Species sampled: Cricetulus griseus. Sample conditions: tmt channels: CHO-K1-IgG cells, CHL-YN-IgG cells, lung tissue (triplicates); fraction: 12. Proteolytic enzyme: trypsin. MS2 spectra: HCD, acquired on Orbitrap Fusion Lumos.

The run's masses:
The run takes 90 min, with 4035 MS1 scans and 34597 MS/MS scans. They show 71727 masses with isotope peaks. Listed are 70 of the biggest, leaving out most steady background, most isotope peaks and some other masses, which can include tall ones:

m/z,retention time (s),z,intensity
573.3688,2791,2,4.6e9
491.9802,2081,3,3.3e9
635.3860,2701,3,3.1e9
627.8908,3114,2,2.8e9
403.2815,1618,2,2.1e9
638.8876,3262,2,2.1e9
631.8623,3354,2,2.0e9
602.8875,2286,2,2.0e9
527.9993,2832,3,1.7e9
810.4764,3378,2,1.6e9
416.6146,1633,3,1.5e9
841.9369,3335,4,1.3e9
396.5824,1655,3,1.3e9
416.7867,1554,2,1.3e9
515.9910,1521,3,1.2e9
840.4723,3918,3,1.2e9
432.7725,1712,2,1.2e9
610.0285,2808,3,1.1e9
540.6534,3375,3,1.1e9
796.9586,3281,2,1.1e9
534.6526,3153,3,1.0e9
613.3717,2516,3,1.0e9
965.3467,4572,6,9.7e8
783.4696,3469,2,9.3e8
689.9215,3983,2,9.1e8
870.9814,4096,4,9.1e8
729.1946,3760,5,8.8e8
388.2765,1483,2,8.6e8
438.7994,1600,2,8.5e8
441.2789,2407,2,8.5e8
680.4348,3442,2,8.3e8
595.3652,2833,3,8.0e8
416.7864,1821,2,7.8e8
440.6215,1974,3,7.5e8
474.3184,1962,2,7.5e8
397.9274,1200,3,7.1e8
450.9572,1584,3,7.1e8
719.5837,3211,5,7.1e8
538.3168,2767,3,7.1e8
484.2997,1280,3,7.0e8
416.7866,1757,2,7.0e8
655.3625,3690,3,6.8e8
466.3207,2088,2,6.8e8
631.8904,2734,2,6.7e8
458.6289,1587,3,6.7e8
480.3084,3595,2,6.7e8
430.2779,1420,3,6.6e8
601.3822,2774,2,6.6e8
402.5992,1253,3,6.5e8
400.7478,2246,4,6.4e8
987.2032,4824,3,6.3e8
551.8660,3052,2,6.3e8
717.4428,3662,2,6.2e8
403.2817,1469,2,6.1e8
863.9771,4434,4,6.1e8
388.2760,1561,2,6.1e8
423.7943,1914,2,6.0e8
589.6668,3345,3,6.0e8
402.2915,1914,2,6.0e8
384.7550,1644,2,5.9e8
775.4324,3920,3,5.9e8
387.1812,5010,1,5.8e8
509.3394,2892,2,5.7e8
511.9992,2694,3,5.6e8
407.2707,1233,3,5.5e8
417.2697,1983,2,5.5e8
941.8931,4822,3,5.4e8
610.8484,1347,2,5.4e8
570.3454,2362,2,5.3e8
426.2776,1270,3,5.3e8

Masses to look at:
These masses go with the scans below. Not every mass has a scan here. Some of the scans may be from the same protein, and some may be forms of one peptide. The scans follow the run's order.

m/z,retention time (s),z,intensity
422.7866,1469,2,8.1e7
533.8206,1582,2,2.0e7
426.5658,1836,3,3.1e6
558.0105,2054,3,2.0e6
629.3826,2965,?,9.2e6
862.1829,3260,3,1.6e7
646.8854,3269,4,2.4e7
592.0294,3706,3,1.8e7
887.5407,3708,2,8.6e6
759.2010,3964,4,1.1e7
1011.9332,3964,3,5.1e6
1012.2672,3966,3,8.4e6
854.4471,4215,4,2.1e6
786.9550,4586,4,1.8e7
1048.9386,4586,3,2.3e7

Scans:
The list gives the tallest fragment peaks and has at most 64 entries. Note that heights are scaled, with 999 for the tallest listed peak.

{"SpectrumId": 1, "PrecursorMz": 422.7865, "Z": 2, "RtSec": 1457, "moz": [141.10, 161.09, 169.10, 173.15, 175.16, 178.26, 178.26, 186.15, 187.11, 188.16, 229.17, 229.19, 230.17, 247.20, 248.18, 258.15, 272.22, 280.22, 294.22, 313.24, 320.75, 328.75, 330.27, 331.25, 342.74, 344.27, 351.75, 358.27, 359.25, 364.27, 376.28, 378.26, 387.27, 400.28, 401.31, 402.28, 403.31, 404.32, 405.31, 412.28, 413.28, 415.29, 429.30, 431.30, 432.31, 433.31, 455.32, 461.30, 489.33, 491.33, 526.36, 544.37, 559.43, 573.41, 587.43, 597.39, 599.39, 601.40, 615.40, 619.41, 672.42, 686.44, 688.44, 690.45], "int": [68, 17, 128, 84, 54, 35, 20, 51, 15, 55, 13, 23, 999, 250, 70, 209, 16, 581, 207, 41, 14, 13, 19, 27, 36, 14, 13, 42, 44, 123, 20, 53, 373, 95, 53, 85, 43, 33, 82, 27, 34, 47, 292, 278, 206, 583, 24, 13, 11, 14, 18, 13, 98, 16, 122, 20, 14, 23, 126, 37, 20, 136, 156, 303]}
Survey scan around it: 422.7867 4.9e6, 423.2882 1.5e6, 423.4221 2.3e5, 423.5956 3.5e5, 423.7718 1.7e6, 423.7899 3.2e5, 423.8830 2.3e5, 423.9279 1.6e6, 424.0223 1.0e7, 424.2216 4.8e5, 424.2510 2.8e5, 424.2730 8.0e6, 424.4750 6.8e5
Likeliest peptide: not identified

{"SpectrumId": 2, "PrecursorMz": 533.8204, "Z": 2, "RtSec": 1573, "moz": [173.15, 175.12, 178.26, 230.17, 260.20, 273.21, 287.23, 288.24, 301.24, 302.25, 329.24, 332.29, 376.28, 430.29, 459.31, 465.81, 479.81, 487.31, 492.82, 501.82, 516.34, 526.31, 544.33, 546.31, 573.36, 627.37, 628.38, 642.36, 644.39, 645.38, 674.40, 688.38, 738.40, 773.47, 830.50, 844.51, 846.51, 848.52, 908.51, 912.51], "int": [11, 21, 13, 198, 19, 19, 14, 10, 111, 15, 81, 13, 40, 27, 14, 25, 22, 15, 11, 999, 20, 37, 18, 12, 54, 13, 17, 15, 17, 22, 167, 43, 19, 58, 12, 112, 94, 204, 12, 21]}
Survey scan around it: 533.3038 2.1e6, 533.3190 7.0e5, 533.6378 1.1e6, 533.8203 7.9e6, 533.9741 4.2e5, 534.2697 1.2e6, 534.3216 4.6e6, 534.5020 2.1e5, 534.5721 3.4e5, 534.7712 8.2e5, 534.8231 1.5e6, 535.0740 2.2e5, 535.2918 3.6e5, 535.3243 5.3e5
Likeliest peptide: no peptide assigned

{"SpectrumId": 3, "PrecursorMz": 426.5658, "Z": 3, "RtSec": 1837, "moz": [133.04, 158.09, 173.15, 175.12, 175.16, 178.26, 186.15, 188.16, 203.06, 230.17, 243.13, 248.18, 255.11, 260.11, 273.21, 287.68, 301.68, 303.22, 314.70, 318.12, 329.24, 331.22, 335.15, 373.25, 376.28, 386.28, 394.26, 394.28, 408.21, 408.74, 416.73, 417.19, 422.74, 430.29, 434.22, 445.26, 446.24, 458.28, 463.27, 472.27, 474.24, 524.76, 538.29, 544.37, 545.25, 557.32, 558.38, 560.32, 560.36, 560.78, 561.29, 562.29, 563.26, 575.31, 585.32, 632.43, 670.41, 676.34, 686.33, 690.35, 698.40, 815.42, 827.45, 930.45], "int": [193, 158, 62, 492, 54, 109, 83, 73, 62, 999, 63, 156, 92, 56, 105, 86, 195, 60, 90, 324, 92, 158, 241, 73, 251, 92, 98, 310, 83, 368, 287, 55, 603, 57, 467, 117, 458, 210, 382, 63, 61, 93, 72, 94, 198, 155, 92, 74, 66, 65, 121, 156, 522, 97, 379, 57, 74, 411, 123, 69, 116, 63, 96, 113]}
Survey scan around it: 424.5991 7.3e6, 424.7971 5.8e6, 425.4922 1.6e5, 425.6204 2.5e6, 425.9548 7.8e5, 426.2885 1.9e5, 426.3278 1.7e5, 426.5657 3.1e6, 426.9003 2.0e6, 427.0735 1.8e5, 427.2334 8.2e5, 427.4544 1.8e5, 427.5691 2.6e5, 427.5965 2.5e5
Likeliest peptide: (tmt)-TDRLEVC(cam)R
P(correct): 99%
Peak annotations:
| m/z | ion |
|---|---|
| 175.12 | y1+ |
| 335.15 | y2+ |
| 434.22 | y3+ |
| 563.26 | y4+ |
| 676.34 | y5+ |
| 416.73 | y6++ |
| 474.24 | y7++ |
| 331.22 | b1+ |
| 446.24 | b2+ |
| 301.68 | b3++ |
| 422.74 | b5++ |
| 472.27 | b6++ |
| 158.09 | y1-NH3+ |
| 318.12 | y2-NH3+ |
| 417.19 | y3-NH3+ |
| 545.25 | y4-H2O+ |
| 815.42 | y6-NH3+ |
| 408.21 | y6-NH3++ |
| 930.45 | y7-NH3+ |
| 585.32 | b3-NH3+ |
| 698.40 | b4-NH3+ |
| 827.45 | b5-NH3+ |
| 463.27 | b6-H2O++ |
| 303.22 | a1+ |
| 243.13 | int(LE) |
| 260.11 | int(VC(cam)) |
| 133.04 | imm C(cam) |
| 230.17 | tag ion |

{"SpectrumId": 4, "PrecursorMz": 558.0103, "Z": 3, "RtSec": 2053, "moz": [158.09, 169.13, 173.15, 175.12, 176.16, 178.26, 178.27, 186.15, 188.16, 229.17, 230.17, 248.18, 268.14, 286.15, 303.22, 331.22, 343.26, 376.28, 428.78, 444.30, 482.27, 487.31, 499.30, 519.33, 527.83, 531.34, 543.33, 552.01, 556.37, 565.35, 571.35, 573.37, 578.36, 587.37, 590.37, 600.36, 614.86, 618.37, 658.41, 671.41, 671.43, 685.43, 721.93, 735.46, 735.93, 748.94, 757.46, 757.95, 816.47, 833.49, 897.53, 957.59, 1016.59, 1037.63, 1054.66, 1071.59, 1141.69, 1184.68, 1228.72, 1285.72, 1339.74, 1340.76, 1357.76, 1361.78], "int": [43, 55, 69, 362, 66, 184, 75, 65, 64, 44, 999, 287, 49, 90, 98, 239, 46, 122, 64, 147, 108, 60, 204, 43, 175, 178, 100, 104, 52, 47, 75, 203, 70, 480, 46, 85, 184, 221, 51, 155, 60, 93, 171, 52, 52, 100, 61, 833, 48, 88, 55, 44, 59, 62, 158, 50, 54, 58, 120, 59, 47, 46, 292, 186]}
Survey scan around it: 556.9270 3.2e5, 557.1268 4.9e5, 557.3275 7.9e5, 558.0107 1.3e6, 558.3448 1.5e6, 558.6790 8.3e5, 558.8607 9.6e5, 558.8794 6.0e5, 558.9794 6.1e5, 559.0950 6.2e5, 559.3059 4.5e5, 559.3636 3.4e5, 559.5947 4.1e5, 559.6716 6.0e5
Likeliest peptide: (tmt)-TLSSPTK(tmt)PVQR
P(correct): 99%
Peak annotations:
| m/z | ion |
|---|---|
| 175.12 | y1+ |
| 499.30 | y4+ |
| 428.78 | y5++ |
| 1054.66 | y7+ |
| 527.83 | y7++ |
| 1141.69 | y8+ |
| 571.35 | y8++ |
| 1228.72 | y9+ |
| 614.86 | y9++ |
| 671.41 | y10++ |
| 331.22 | b1+ |
| 444.30 | b2+ |
| 531.34 | b3+ |
| 618.37 | b4+ |
| 816.47 | b6+ |
| 587.37 | b7++ |
| 685.43 | b9++ |
| 158.09 | y1-NH3+ |
| 286.15 | y2-NH3+ |
| 482.27 | y4-NH3+ |
| 1037.63 | y7-NH3+ |
| 600.36 | b4-H2O+ |
| 578.36 | b7-H2O++ |
| 303.22 | a1+ |
| 590.37 | a4+ |
| 552.01 | p-H2O+++ |
| 556.37 | int(PTK(tmt)) |
| 230.17 | tag ion |

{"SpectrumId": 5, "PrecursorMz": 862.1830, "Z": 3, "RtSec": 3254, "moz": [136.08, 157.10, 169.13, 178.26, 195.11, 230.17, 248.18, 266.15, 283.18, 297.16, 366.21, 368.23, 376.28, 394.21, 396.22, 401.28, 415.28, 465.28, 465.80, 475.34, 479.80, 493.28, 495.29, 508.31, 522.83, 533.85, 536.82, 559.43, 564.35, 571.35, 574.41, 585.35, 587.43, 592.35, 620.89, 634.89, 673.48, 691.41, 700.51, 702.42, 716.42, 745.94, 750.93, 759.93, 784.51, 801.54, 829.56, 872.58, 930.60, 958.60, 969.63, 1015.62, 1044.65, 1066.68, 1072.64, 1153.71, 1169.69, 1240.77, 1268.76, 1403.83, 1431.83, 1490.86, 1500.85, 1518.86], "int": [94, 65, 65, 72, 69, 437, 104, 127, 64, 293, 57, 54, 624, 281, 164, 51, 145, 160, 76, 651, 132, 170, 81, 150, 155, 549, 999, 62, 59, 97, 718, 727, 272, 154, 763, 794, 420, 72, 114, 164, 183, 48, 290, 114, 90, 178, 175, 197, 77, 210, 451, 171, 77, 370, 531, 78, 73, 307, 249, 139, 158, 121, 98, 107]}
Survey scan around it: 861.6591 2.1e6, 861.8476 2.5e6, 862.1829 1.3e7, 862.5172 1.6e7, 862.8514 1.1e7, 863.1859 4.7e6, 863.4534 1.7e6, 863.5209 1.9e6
Likeliest peptide: (tmt)-K(tmt)LEEGGPVYSPPAQVVVK(tmt)
P(correct): 99%
Peak annotations:
| m/z | ion |
|---|---|
| 376.28 | y1+ |
| 475.34 | y2+ |
| 574.41 | y3+ |
| 673.48 | y4+ |
| 801.54 | y5+ |
| 872.58 | y6+ |
| 969.63 | y7+ |
| 1066.68 | y8+ |
| 533.85 | y8++ |
| 1153.71 | y9+ |
| 587.43 | b1+ |
| 700.51 | b2+ |
| 829.56 | b3+ |
| 415.28 | b3++ |
| 958.60 | b4+ |
| 479.80 | b4++ |
| 1015.62 | b5+ |
| 508.31 | b5++ |
| 1072.64 | b6+ |
| 536.82 | b6++ |
| 1169.69 | b7+ |
| 585.35 | b7++ |
| 1268.76 | b8+ |
| 634.89 | b8++ |
| 1431.83 | b9+ |
| 716.42 | b9++ |
| 1518.86 | b10+ |
| 759.93 | b10++ |
| 784.51 | y5-NH3+ |
| 1500.85 | b10-H2O+ |
| 750.93 | b10-H2O++ |
| 559.43 | a1+ |
| 930.60 | a4+ |
| 1044.65 | a6+ |
| 1240.77 | a8+ |
| 1403.83 | a9+ |
| 1490.86 | a10+ |
| 195.11 | int(PP) |
| 266.15 | int(PPA) |
| 297.16 | int(PAQ) |
| 394.21 | int(PPAQ) |
| 396.22 | int(PAQV) |
| 493.28 | int(PPAQV) |
| 495.29 | int(PAQVV) |
| 592.35 | int(PPAQVV) |
| 136.08 | imm Y |
| 230.17 | tag ion |

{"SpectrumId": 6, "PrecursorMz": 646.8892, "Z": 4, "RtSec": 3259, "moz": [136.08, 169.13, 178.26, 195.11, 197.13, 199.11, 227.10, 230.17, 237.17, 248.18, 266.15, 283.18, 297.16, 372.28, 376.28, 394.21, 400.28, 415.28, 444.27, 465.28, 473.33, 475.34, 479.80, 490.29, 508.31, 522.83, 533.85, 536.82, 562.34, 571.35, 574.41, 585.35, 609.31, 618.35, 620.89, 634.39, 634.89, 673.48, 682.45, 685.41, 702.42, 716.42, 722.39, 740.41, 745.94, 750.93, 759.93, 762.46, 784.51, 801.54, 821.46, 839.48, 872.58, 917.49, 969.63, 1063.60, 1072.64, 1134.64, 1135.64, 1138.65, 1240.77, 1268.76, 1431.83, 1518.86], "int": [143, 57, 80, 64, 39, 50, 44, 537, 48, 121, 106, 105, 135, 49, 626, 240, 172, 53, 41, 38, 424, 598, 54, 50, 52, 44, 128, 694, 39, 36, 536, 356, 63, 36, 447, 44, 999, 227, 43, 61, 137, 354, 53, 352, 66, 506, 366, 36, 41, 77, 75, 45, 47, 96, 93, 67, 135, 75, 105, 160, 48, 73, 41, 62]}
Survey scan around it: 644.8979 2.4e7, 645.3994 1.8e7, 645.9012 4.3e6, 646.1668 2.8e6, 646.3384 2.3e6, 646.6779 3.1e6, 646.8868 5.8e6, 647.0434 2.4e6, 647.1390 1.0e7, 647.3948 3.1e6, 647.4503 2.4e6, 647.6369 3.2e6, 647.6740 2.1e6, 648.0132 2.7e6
The same neutral mass as scan 5, at another charge and at about the same time. Recurring here: scan 5's y1+, y2+, y3+, y4+, y5+, y6+, y7+ and y8++.
Likeliest peptide: (tmt)-K(tmt)LEEGGPVYSPPAQVVVK(tmt)
P(correct): 99%
Peak annotations:
| m/z | ion |
|---|---|
| 376.28 | y1+ |
| 475.34 | y2+ |
| 574.41 | y3+ |
| 673.48 | y4+ |
| 801.54 | y5+ |
| 872.58 | y6+ |
| 969.63 | y7+ |
| 533.85 | y8++ |
| 415.28 | b3++ |
| 479.80 | b4++ |
| 508.31 | b5++ |
| 1072.64 | b6+ |
| 536.82 | b6++ |
| 585.35 | b7++ |
| 1268.76 | b8+ |
| 634.89 | b8++ |
| 1431.83 | b9+ |
| 716.42 | b9++ |
| 1518.86 | b10+ |
| 759.93 | b10++ |
| 784.51 | y5-NH3+ |
| 750.93 | b10-H2O++ |
| 1240.77 | a8+ |
| 169.13 | int(PV-CO) |
| 195.11 | int(PP) |
| 197.13 | int(PV) |
| 266.15 | int(PPA) |
| 297.16 | int(PAQ) |
| 394.21 | int(PPAQ) |
| 136.08 | imm Y |
| 230.17 | tag ion |

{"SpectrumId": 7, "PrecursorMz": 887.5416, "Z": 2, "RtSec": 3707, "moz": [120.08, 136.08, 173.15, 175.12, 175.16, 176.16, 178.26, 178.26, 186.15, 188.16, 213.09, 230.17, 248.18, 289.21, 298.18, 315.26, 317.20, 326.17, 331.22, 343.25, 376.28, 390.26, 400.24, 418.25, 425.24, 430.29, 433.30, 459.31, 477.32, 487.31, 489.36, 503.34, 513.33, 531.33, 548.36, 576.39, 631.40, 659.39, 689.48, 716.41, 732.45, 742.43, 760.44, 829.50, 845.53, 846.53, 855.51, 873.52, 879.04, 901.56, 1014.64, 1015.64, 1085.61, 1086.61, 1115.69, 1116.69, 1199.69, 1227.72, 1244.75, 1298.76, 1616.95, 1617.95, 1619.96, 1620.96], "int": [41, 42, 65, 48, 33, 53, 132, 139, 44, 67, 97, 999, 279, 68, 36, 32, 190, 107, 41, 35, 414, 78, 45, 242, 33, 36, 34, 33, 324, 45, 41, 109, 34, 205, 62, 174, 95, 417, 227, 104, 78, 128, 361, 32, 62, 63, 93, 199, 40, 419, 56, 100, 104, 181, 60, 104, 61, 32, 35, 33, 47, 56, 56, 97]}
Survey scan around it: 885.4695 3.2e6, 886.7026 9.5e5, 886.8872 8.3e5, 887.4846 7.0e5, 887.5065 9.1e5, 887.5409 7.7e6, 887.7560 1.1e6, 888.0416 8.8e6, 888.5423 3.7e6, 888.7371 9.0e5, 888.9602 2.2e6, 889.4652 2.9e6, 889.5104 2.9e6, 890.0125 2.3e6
Likeliest peptide: (tmt)-STLQTLPDIVTK(tmt)
P(correct): 99%
Peak annotations:
| m/z | ion |
|---|---|
| 376.28 | y1+ |
| 477.32 | y2+ |
| 576.39 | y3+ |
| 689.48 | y4+ |
| 901.56 | y6+ |
| 1014.64 | y7+ |
| 1115.69 | y8+ |
| 317.20 | b1+ |
| 418.25 | b2+ |
| 531.33 | b3+ |
| 659.39 | b4+ |
| 760.44 | b5+ |
| 873.52 | b6+ |
| 1085.61 | b8+ |
| 459.31 | y2-H2O+ |
| 400.24 | b2-H2O+ |
| 513.33 | b3-H2O+ |
| 742.43 | b5-H2O+ |
| 855.51 | b6-H2O+ |
| 289.21 | a1+ |
| 390.26 | a2+ |
| 503.34 | a3+ |
| 631.40 | a4+ |
| 732.45 | a5+ |
| 845.53 | a6+ |
| 213.09 | int(PD) |
| 326.17 | int(LPD) |
| 425.24 | int(PDIV) |
| 230.17 | tag ion |
| 846.53 | a6+ iso1 |

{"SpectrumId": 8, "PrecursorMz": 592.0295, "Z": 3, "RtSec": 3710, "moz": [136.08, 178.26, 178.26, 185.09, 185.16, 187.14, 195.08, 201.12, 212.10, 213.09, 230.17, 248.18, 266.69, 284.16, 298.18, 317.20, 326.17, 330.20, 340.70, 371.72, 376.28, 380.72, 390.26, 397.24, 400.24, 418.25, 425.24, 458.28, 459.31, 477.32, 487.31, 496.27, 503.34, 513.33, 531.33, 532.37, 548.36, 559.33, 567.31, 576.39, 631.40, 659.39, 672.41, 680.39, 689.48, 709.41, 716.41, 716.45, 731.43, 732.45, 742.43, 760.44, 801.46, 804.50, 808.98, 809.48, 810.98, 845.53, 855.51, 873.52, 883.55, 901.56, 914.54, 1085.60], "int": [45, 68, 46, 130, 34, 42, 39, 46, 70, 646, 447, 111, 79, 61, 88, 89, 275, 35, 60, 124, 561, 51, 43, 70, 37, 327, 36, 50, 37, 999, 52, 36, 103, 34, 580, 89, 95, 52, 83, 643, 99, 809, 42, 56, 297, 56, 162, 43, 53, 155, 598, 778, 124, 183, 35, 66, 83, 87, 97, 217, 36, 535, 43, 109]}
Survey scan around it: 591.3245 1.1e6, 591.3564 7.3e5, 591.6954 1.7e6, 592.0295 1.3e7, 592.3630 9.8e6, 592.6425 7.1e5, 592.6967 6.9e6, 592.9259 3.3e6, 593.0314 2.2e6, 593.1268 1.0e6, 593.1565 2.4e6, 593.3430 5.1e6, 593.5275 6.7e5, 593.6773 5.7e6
The same neutral mass as scan 7, at another charge and at about the same time. Recurring here: scan 7's b5+, b6+, b8+, y1+, y2+, y3+, y4+ and y6+.
Likeliest peptide: (tmt)-STLQTLPDIVTK(tmt)
P(correct): 99%
Peak annotations:
| m/z | ion |
|---|---|
| 376.28 | y1+ |
| 477.32 | y2+ |
| 576.39 | y3+ |
| 689.48 | y4+ |
| 804.50 | y5+ |
| 901.56 | y6+ |
| 317.20 | b1+ |
| 418.25 | b2+ |
| 531.33 | b3+ |
| 659.39 | b4+ |
| 760.44 | b5+ |
| 873.52 | b6+ |
| 1085.60 | b8+ |
| 459.31 | y2-H2O+ |
| 883.55 | y6-H2O+ |
| 400.24 | b2-H2O+ |
| 513.33 | b3-H2O+ |
| 742.43 | b5-H2O+ |
| 855.51 | b6-H2O+ |
| 390.26 | a2+ |
| 503.34 | a3+ |
| 631.40 | a4+ |
| 732.45 | a5+ |
| 845.53 | a6+ |
| 185.09 | int(PD-CO) |
| 201.12 | int(VT) |
| 213.09 | int(PD) |
| 326.17 | int(LPD) |
| 425.24 | int(PDIV) |
| 230.17 | tag ion |

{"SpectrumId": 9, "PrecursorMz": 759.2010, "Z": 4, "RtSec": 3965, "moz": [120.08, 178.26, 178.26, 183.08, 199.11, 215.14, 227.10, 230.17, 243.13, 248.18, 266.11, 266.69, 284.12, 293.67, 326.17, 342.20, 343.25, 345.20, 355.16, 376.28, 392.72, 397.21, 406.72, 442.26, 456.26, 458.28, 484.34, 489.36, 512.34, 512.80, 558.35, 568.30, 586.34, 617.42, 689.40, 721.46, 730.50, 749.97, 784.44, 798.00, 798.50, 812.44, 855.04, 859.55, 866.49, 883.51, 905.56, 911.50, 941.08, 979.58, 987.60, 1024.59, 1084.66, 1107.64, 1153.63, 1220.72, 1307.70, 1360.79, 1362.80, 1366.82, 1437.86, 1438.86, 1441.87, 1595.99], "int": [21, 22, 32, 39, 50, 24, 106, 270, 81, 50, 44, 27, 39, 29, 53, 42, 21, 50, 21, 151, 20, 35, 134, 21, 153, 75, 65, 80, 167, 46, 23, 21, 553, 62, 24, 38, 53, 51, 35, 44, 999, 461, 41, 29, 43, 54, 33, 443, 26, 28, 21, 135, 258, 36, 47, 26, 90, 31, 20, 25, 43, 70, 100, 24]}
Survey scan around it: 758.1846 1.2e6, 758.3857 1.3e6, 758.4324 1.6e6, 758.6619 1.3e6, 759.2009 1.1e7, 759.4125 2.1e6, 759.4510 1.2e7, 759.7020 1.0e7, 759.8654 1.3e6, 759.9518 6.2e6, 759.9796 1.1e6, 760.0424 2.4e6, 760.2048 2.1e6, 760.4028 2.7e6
Likeliest peptide: (tmt)-DIQPEVLEATIPGK(tmt)PGAELQLK(tmt)
P(correct): 99%
Peak annotations:
| m/z | ion |
|---|---|
| 376.28 | y1+ |
| 489.36 | y2+ |
| 617.42 | y3+ |
| 730.50 | y4+ |
| 859.55 | y5+ |
| 987.60 | y7+ |
| 1084.66 | y8+ |
| 721.46 | y9++ |
| 749.97 | y10++ |
| 1595.99 | y11+ |
| 798.50 | y11++ |
| 855.04 | y12++ |
| 905.56 | y13++ |
| 941.08 | y14++ |
| 345.20 | b1+ |
| 458.28 | b2+ |
| 586.34 | b3+ |
| 812.44 | b5+ |
| 911.50 | b6+ |
| 1024.59 | b7+ |
| 1153.63 | b8+ |
| 1307.70 | b10-H2O+ |
| 558.35 | a3+ |
| 784.44 | a5+ |
| 883.51 | a6+ |
| 199.11 | int(PE-CO) |
| 215.14 | int(TI) |
| 227.10 | int(PE) |
| 243.13 | int(LE) |
| 326.17 | int(PEV) |
| 342.20 | int(EVL) |
| 355.16 | int(QPE) |
| 512.34 | int(PGK(tmt)) |
| 568.30 | int(PEVLE) |
| 230.17 | tag ion |

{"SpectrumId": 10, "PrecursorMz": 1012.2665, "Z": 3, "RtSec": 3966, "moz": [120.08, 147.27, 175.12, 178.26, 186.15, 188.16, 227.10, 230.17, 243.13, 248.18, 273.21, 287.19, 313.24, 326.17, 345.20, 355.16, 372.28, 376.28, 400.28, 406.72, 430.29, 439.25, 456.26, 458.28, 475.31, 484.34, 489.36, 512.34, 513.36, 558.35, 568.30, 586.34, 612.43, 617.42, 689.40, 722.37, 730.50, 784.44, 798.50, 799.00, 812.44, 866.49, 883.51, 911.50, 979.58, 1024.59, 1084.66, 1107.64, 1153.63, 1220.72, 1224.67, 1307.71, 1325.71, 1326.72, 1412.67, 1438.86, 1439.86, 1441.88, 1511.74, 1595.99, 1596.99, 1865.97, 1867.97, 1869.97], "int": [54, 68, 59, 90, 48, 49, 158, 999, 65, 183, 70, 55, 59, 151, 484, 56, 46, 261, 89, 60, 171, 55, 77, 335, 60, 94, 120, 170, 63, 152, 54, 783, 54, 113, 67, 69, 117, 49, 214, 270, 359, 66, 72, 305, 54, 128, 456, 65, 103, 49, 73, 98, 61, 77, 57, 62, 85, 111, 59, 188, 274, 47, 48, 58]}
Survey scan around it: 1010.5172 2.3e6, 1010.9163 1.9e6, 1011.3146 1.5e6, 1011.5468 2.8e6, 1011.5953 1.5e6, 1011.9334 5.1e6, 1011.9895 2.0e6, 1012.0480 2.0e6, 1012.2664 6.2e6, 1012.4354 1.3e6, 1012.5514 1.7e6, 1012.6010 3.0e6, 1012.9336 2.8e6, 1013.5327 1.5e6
Likeliest peptide: (tmt)-DIQPEVLEATIPGK(tmt)PGAELQLK(tmt) via the M+1 peak
P(correct): 99%
Peak annotations:
| m/z | ion |
|---|---|
| 376.28 | y1+ |
| 489.36 | y2+ |
| 617.42 | y3+ |
| 730.50 | y4+ |
| 1084.66 | y8+ |
| 1595.99 | y11+ |
| 798.50 | y11++ |
| 345.20 | b1+ |
| 458.28 | b2+ |
| 586.34 | b3+ |
| 812.44 | b5+ |
| 911.50 | b6+ |
| 1024.59 | b7+ |
| 1153.63 | b8+ |
| 1224.67 | b9+ |
| 1325.71 | b10+ |
| 1307.71 | b10-H2O+ |
| 430.29 | a2+ |
| 558.35 | a3+ |
| 784.44 | a5+ |
| 883.51 | a6+ |
| 227.10 | int(PE) |
| 243.13 | int(LE) |
| 326.17 | int(PEV) |
| 355.16 | int(QPE) |
| 439.25 | int(PEVL) |
| 512.34 | int(PGK(tmt)) |
| 568.30 | int(PEVLE) |
| 230.17 | tag ion |
| 799.00 | y11++ iso1 |
| 1326.72 | b10+ iso1 |
| 1596.99 | y11+ iso1 |

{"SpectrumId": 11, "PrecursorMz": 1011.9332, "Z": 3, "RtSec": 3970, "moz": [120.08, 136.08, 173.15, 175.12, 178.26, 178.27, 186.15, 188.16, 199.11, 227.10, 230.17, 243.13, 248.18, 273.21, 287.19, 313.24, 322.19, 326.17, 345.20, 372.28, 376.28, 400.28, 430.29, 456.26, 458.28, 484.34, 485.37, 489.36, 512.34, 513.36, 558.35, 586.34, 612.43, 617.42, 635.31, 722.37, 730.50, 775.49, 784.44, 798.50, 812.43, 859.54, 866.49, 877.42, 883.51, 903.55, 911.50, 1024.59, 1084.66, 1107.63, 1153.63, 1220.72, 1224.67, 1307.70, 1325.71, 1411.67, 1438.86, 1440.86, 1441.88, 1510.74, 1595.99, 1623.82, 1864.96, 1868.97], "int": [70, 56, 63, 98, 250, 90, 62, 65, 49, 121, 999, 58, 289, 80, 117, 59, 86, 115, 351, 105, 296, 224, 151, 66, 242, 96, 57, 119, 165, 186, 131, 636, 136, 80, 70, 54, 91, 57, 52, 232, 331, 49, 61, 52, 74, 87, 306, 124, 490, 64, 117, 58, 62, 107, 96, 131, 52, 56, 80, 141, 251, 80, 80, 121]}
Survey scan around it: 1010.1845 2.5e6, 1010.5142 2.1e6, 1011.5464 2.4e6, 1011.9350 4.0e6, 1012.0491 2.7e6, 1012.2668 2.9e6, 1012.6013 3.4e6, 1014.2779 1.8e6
Same neutral mass as scan 9, at another charge and at about the same time. Recurring here: that scan's y1+, y2+, y3+, y4+, y5+, y8+, y11+ and y11++.
Likeliest peptide: (tmt)-DIQPEVLEATIPGK(tmt)PGAELQLK(tmt)
P(correct): 99%
Peak annotations:
| m/z | ion |
|---|---|
| 376.28 | y1+ |
| 489.36 | y2+ |
| 617.42 | y3+ |
| 730.50 | y4+ |
| 859.54 | y5+ |
| 1084.66 | y8+ |
| 1595.99 | y11+ |
| 798.50 | y11++ |
| 345.20 | b1+ |
| 458.28 | b2+ |
| 586.34 | b3+ |
| 812.43 | b5+ |
| 911.50 | b6+ |
| 1024.59 | b7+ |
| 1153.63 | b8+ |
| 1224.67 | b9+ |
| 1325.71 | b10+ |
| 1307.70 | b10-H2O+ |
| 430.29 | a2+ |
| 558.35 | a3+ |
| 784.44 | a5+ |
| 883.51 | a6+ |
| 199.11 | int(PE-CO) |
| 227.10 | int(PE) |
| 243.13 | int(LE) |
| 326.17 | int(PEV) |
| 512.34 | int(PGK(tmt)) |
| 230.17 | tag ion |

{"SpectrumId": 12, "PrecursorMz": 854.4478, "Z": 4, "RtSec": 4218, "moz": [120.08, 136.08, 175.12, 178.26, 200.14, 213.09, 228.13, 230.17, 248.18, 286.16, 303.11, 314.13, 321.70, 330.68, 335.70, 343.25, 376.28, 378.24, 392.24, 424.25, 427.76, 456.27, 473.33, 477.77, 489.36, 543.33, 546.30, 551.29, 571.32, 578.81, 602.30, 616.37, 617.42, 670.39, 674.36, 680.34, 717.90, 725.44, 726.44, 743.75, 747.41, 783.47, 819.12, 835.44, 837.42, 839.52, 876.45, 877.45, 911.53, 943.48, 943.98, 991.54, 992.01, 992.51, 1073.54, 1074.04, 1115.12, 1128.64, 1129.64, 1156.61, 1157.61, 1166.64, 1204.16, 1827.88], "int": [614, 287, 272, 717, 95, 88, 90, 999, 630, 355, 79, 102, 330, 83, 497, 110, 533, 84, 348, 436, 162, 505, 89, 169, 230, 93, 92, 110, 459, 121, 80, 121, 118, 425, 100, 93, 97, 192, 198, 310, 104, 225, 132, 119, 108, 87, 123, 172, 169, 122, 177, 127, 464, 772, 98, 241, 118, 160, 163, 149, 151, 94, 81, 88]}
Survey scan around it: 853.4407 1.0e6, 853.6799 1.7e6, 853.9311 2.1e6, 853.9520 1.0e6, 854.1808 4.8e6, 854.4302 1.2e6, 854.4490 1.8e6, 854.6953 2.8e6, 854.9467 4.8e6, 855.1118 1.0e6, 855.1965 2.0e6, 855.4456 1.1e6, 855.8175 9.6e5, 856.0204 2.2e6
Likeliest peptide: (tmt)-GHFVLAGMNIYPSEFENIK(tmt)EEYNVR
P(correct): 99%
Peak annotations:
| m/z | ion |
|---|---|
| 175.12 | y1+ |
| 551.29 | y4+ |
| 680.34 | y5+ |
| 1166.64 | y7+ |
| 835.44 | y11++ |
| 943.48 | y13++ |
| 992.01 | y14++ |
| 1073.54 | y15++ |
| 424.25 | b2+ |
| 571.32 | b3+ |
| 286.16 | b3++ |
| 670.39 | b4+ |
| 335.70 | b4++ |
| 783.47 | b5+ |
| 392.24 | b5++ |
| 427.76 | b6++ |
| 911.53 | b7+ |
| 456.27 | b7++ |
| 1156.61 | b9+ |
| 578.81 | b9++ |
| 543.33 | a3+ |
| 200.14 | int(NI-CO) |
| 228.13 | int(NI) |
| 303.11 | int(GMN) |
| 314.13 | int(PSE) |
| 120.08 | imm F |
| 136.08 | imm Y |
| 230.17 | tag ion |
| 943.98 | y13++ iso1 |
| 992.51 | y14++ iso1 |
| 1074.04 | y15++ iso1 |
| 1157.61 | b9+ iso1 |

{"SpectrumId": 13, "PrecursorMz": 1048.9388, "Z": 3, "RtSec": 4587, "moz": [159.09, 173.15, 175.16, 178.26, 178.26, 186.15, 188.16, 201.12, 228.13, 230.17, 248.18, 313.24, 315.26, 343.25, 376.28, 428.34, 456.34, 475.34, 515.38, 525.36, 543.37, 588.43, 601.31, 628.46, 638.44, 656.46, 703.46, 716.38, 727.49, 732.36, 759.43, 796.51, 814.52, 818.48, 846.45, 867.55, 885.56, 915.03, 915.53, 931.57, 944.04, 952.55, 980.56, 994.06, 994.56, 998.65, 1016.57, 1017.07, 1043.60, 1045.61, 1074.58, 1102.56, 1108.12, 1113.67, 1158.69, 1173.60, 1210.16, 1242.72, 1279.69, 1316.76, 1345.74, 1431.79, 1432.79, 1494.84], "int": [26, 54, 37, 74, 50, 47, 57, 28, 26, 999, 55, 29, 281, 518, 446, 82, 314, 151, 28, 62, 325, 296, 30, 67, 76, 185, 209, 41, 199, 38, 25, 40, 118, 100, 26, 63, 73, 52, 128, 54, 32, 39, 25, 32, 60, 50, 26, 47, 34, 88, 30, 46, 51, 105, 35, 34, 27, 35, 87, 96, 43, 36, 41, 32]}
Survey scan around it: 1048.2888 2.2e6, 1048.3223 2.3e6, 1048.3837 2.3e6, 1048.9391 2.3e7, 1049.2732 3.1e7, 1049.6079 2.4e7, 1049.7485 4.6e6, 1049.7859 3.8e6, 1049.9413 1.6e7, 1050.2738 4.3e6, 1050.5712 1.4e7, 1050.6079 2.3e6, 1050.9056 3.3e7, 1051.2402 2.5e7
Likeliest peptide: (tmt)-LISLASALDENK(tmt)DGTINIDDLVK(tmt)
P(correct): 99%
Peak annotations:
| m/z | ion |
|---|---|
| 376.28 | y1+ |
| 475.34 | y2+ |
| 588.43 | y3+ |
| 703.46 | y4+ |
| 818.48 | y5+ |
| 931.57 | y6+ |
| 1045.61 | y7+ |
| 1158.69 | y8+ |
| 1316.76 | y10+ |
| 1431.79 | y11+ |
| 1016.57 | y14++ |
| 343.25 | b1+ |
| 456.34 | b2+ |
| 543.37 | b3+ |
| 656.46 | b4+ |
| 727.49 | b5+ |
| 814.52 | b6+ |
| 885.56 | b7+ |
| 998.65 | b8+ |
| 1113.67 | b9+ |
| 1242.72 | b10+ |
| 915.03 | b13++ |
| 994.06 | b15++ |
| 525.36 | b3-H2O+ |
| 638.44 | b4-H2O+ |
| 796.51 | b6-H2O+ |
| 867.55 | b7-H2O+ |
| 315.26 | a1+ |
| 428.34 | a2+ |
| 515.38 | a3+ |
| 628.46 | a4+ |
| 201.12 | int(IS) |
| 228.13 | int(IN) |
| 716.38 | int(DENK(tmt)) |
| 230.17 | tag ion |
| 994.56 | b15++ iso1 |
| 1017.07 | y14++ iso1 |
| 1432.79 | y11+ iso1 |

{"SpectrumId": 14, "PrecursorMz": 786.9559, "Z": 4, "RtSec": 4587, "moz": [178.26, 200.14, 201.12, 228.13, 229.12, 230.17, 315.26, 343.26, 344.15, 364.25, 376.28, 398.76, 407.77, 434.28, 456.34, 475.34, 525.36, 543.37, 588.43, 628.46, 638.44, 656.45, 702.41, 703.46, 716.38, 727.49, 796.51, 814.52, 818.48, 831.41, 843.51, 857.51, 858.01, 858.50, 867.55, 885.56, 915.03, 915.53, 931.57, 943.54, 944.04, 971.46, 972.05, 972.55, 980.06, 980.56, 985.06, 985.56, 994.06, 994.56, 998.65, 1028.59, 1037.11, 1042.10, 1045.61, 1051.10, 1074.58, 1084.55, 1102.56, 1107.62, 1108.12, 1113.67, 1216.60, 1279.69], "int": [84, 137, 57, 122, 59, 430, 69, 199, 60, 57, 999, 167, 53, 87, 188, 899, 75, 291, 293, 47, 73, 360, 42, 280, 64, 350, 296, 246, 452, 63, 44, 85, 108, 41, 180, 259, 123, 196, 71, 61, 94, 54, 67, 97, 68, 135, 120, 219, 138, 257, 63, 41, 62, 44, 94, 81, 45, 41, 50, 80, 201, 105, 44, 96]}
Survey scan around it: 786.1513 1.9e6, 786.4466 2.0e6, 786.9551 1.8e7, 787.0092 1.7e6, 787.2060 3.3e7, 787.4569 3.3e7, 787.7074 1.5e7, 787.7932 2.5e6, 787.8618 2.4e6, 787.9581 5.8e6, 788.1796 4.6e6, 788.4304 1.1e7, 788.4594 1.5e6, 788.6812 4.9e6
The same neutral mass as scan 13, in a different charge state and at about the same time. Recurring here: scan 13's b15++, y1+, y2+, y3+, y4+, y5+, y6+ and y7+.
Likeliest peptide: (tmt)-LISLASALDENK(tmt)DGTINIDDLVK(tmt)
P(correct): 99%
Peak annotations:
| m/z | ion |
|---|---|
| 376.28 | y1+ |
| 475.34 | y2+ |
| 588.43 | y3+ |
| 703.46 | y4+ |
| 818.48 | y5+ |
| 931.57 | y6+ |
| 1045.61 | y7+ |
| 343.26 | b1+ |
| 456.34 | b2+ |
| 543.37 | b3+ |
| 656.45 | b4+ |
| 727.49 | b5+ |
| 814.52 | b6+ |
| 885.56 | b7+ |
| 998.65 | b8+ |
| 1113.67 | b9+ |
| 857.51 | b12++ |
| 915.03 | b13++ |
| 943.54 | b14++ |
| 994.06 | b15++ |
| 1107.62 | b17++ |
| 1028.59 | y7-NH3+ |
| 525.36 | b3-H2O+ |
| 638.44 | b4-H2O+ |
| 796.51 | b6-H2O+ |
| 867.55 | b7-H2O+ |
| 985.06 | b15-H2O++ |
| 1042.10 | b16-NH3++ |
| 315.26 | a1+ |
| 628.46 | a4+ |
| 200.14 | int(IN-CO) |
| 201.12 | int(IS) |
| 228.13 | int(IN) |
| 229.12 | int(LD) |
| 344.15 | int(IDD) |
| 716.38 | int(DENK(tmt)) |
| 230.17 | tag ion |
| 858.01 | b12++ iso1 |
| 915.53 | b13++ iso1 |
| 944.04 | b14++ iso1 |
| 985.56 | b15-H2O++ iso1 |
| 994.56 | b15++ iso1 |
| 1108.12 | b17++ iso1 |

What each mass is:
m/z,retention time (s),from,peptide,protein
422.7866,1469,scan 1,unassigned,-
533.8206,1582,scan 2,unassigned,-
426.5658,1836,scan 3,(tmt)-TDRLEVC(cam)R,Mbnl1
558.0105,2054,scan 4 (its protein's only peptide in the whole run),(tmt)-TLSSPTK(tmt)PVQR,Psmb10 (rests on one peptide)
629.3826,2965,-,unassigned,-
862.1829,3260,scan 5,(tmt)-K(tmt)LEEGGPVYSPPAQVVVK(tmt),Letm1
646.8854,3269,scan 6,(tmt)-K(tmt)LEEGGPVYSPPAQVVVK(tmt),Letm1
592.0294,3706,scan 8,(tmt)-STLQTLPDIVTK(tmt),Letm1
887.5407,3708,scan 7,(tmt)-STLQTLPDIVTK(tmt),Letm1
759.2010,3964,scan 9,(tmt)-DIQPEVLEATIPGK(tmt)PGAELQLK(tmt),Letm1
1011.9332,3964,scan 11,(tmt)-DIQPEVLEATIPGK(tmt)PGAELQLK(tmt),Letm1
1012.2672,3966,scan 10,(tmt)-DIQPEVLEATIPGK(tmt)PGAELQLK(tmt) via the M+1 peak,Letm1
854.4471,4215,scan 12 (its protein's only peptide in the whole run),(tmt)-GHFVLAGMNIYPSEFENIK(tmt)EEYNVR,Protein disulfide-isomerase A5 (A0A061I5T5) (rests on one peptide)
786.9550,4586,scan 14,(tmt)-LISLASALDENK(tmt)DGTINIDDLVK(tmt),Letm1
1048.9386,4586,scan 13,(tmt)-LISLASALDENK(tmt)DGTINIDDLVK(tmt),Letm1

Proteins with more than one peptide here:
- Scans 5, 6, 7, 8, 9, 10, 11, 13 and 14: 4 peptides of Mitochondrial proton/calcium exchanger protein (Letm1, A0A9J7EYX3). These scans cover residues 277-294, 579-590, 637-658 and 812-834 of its 883 residues.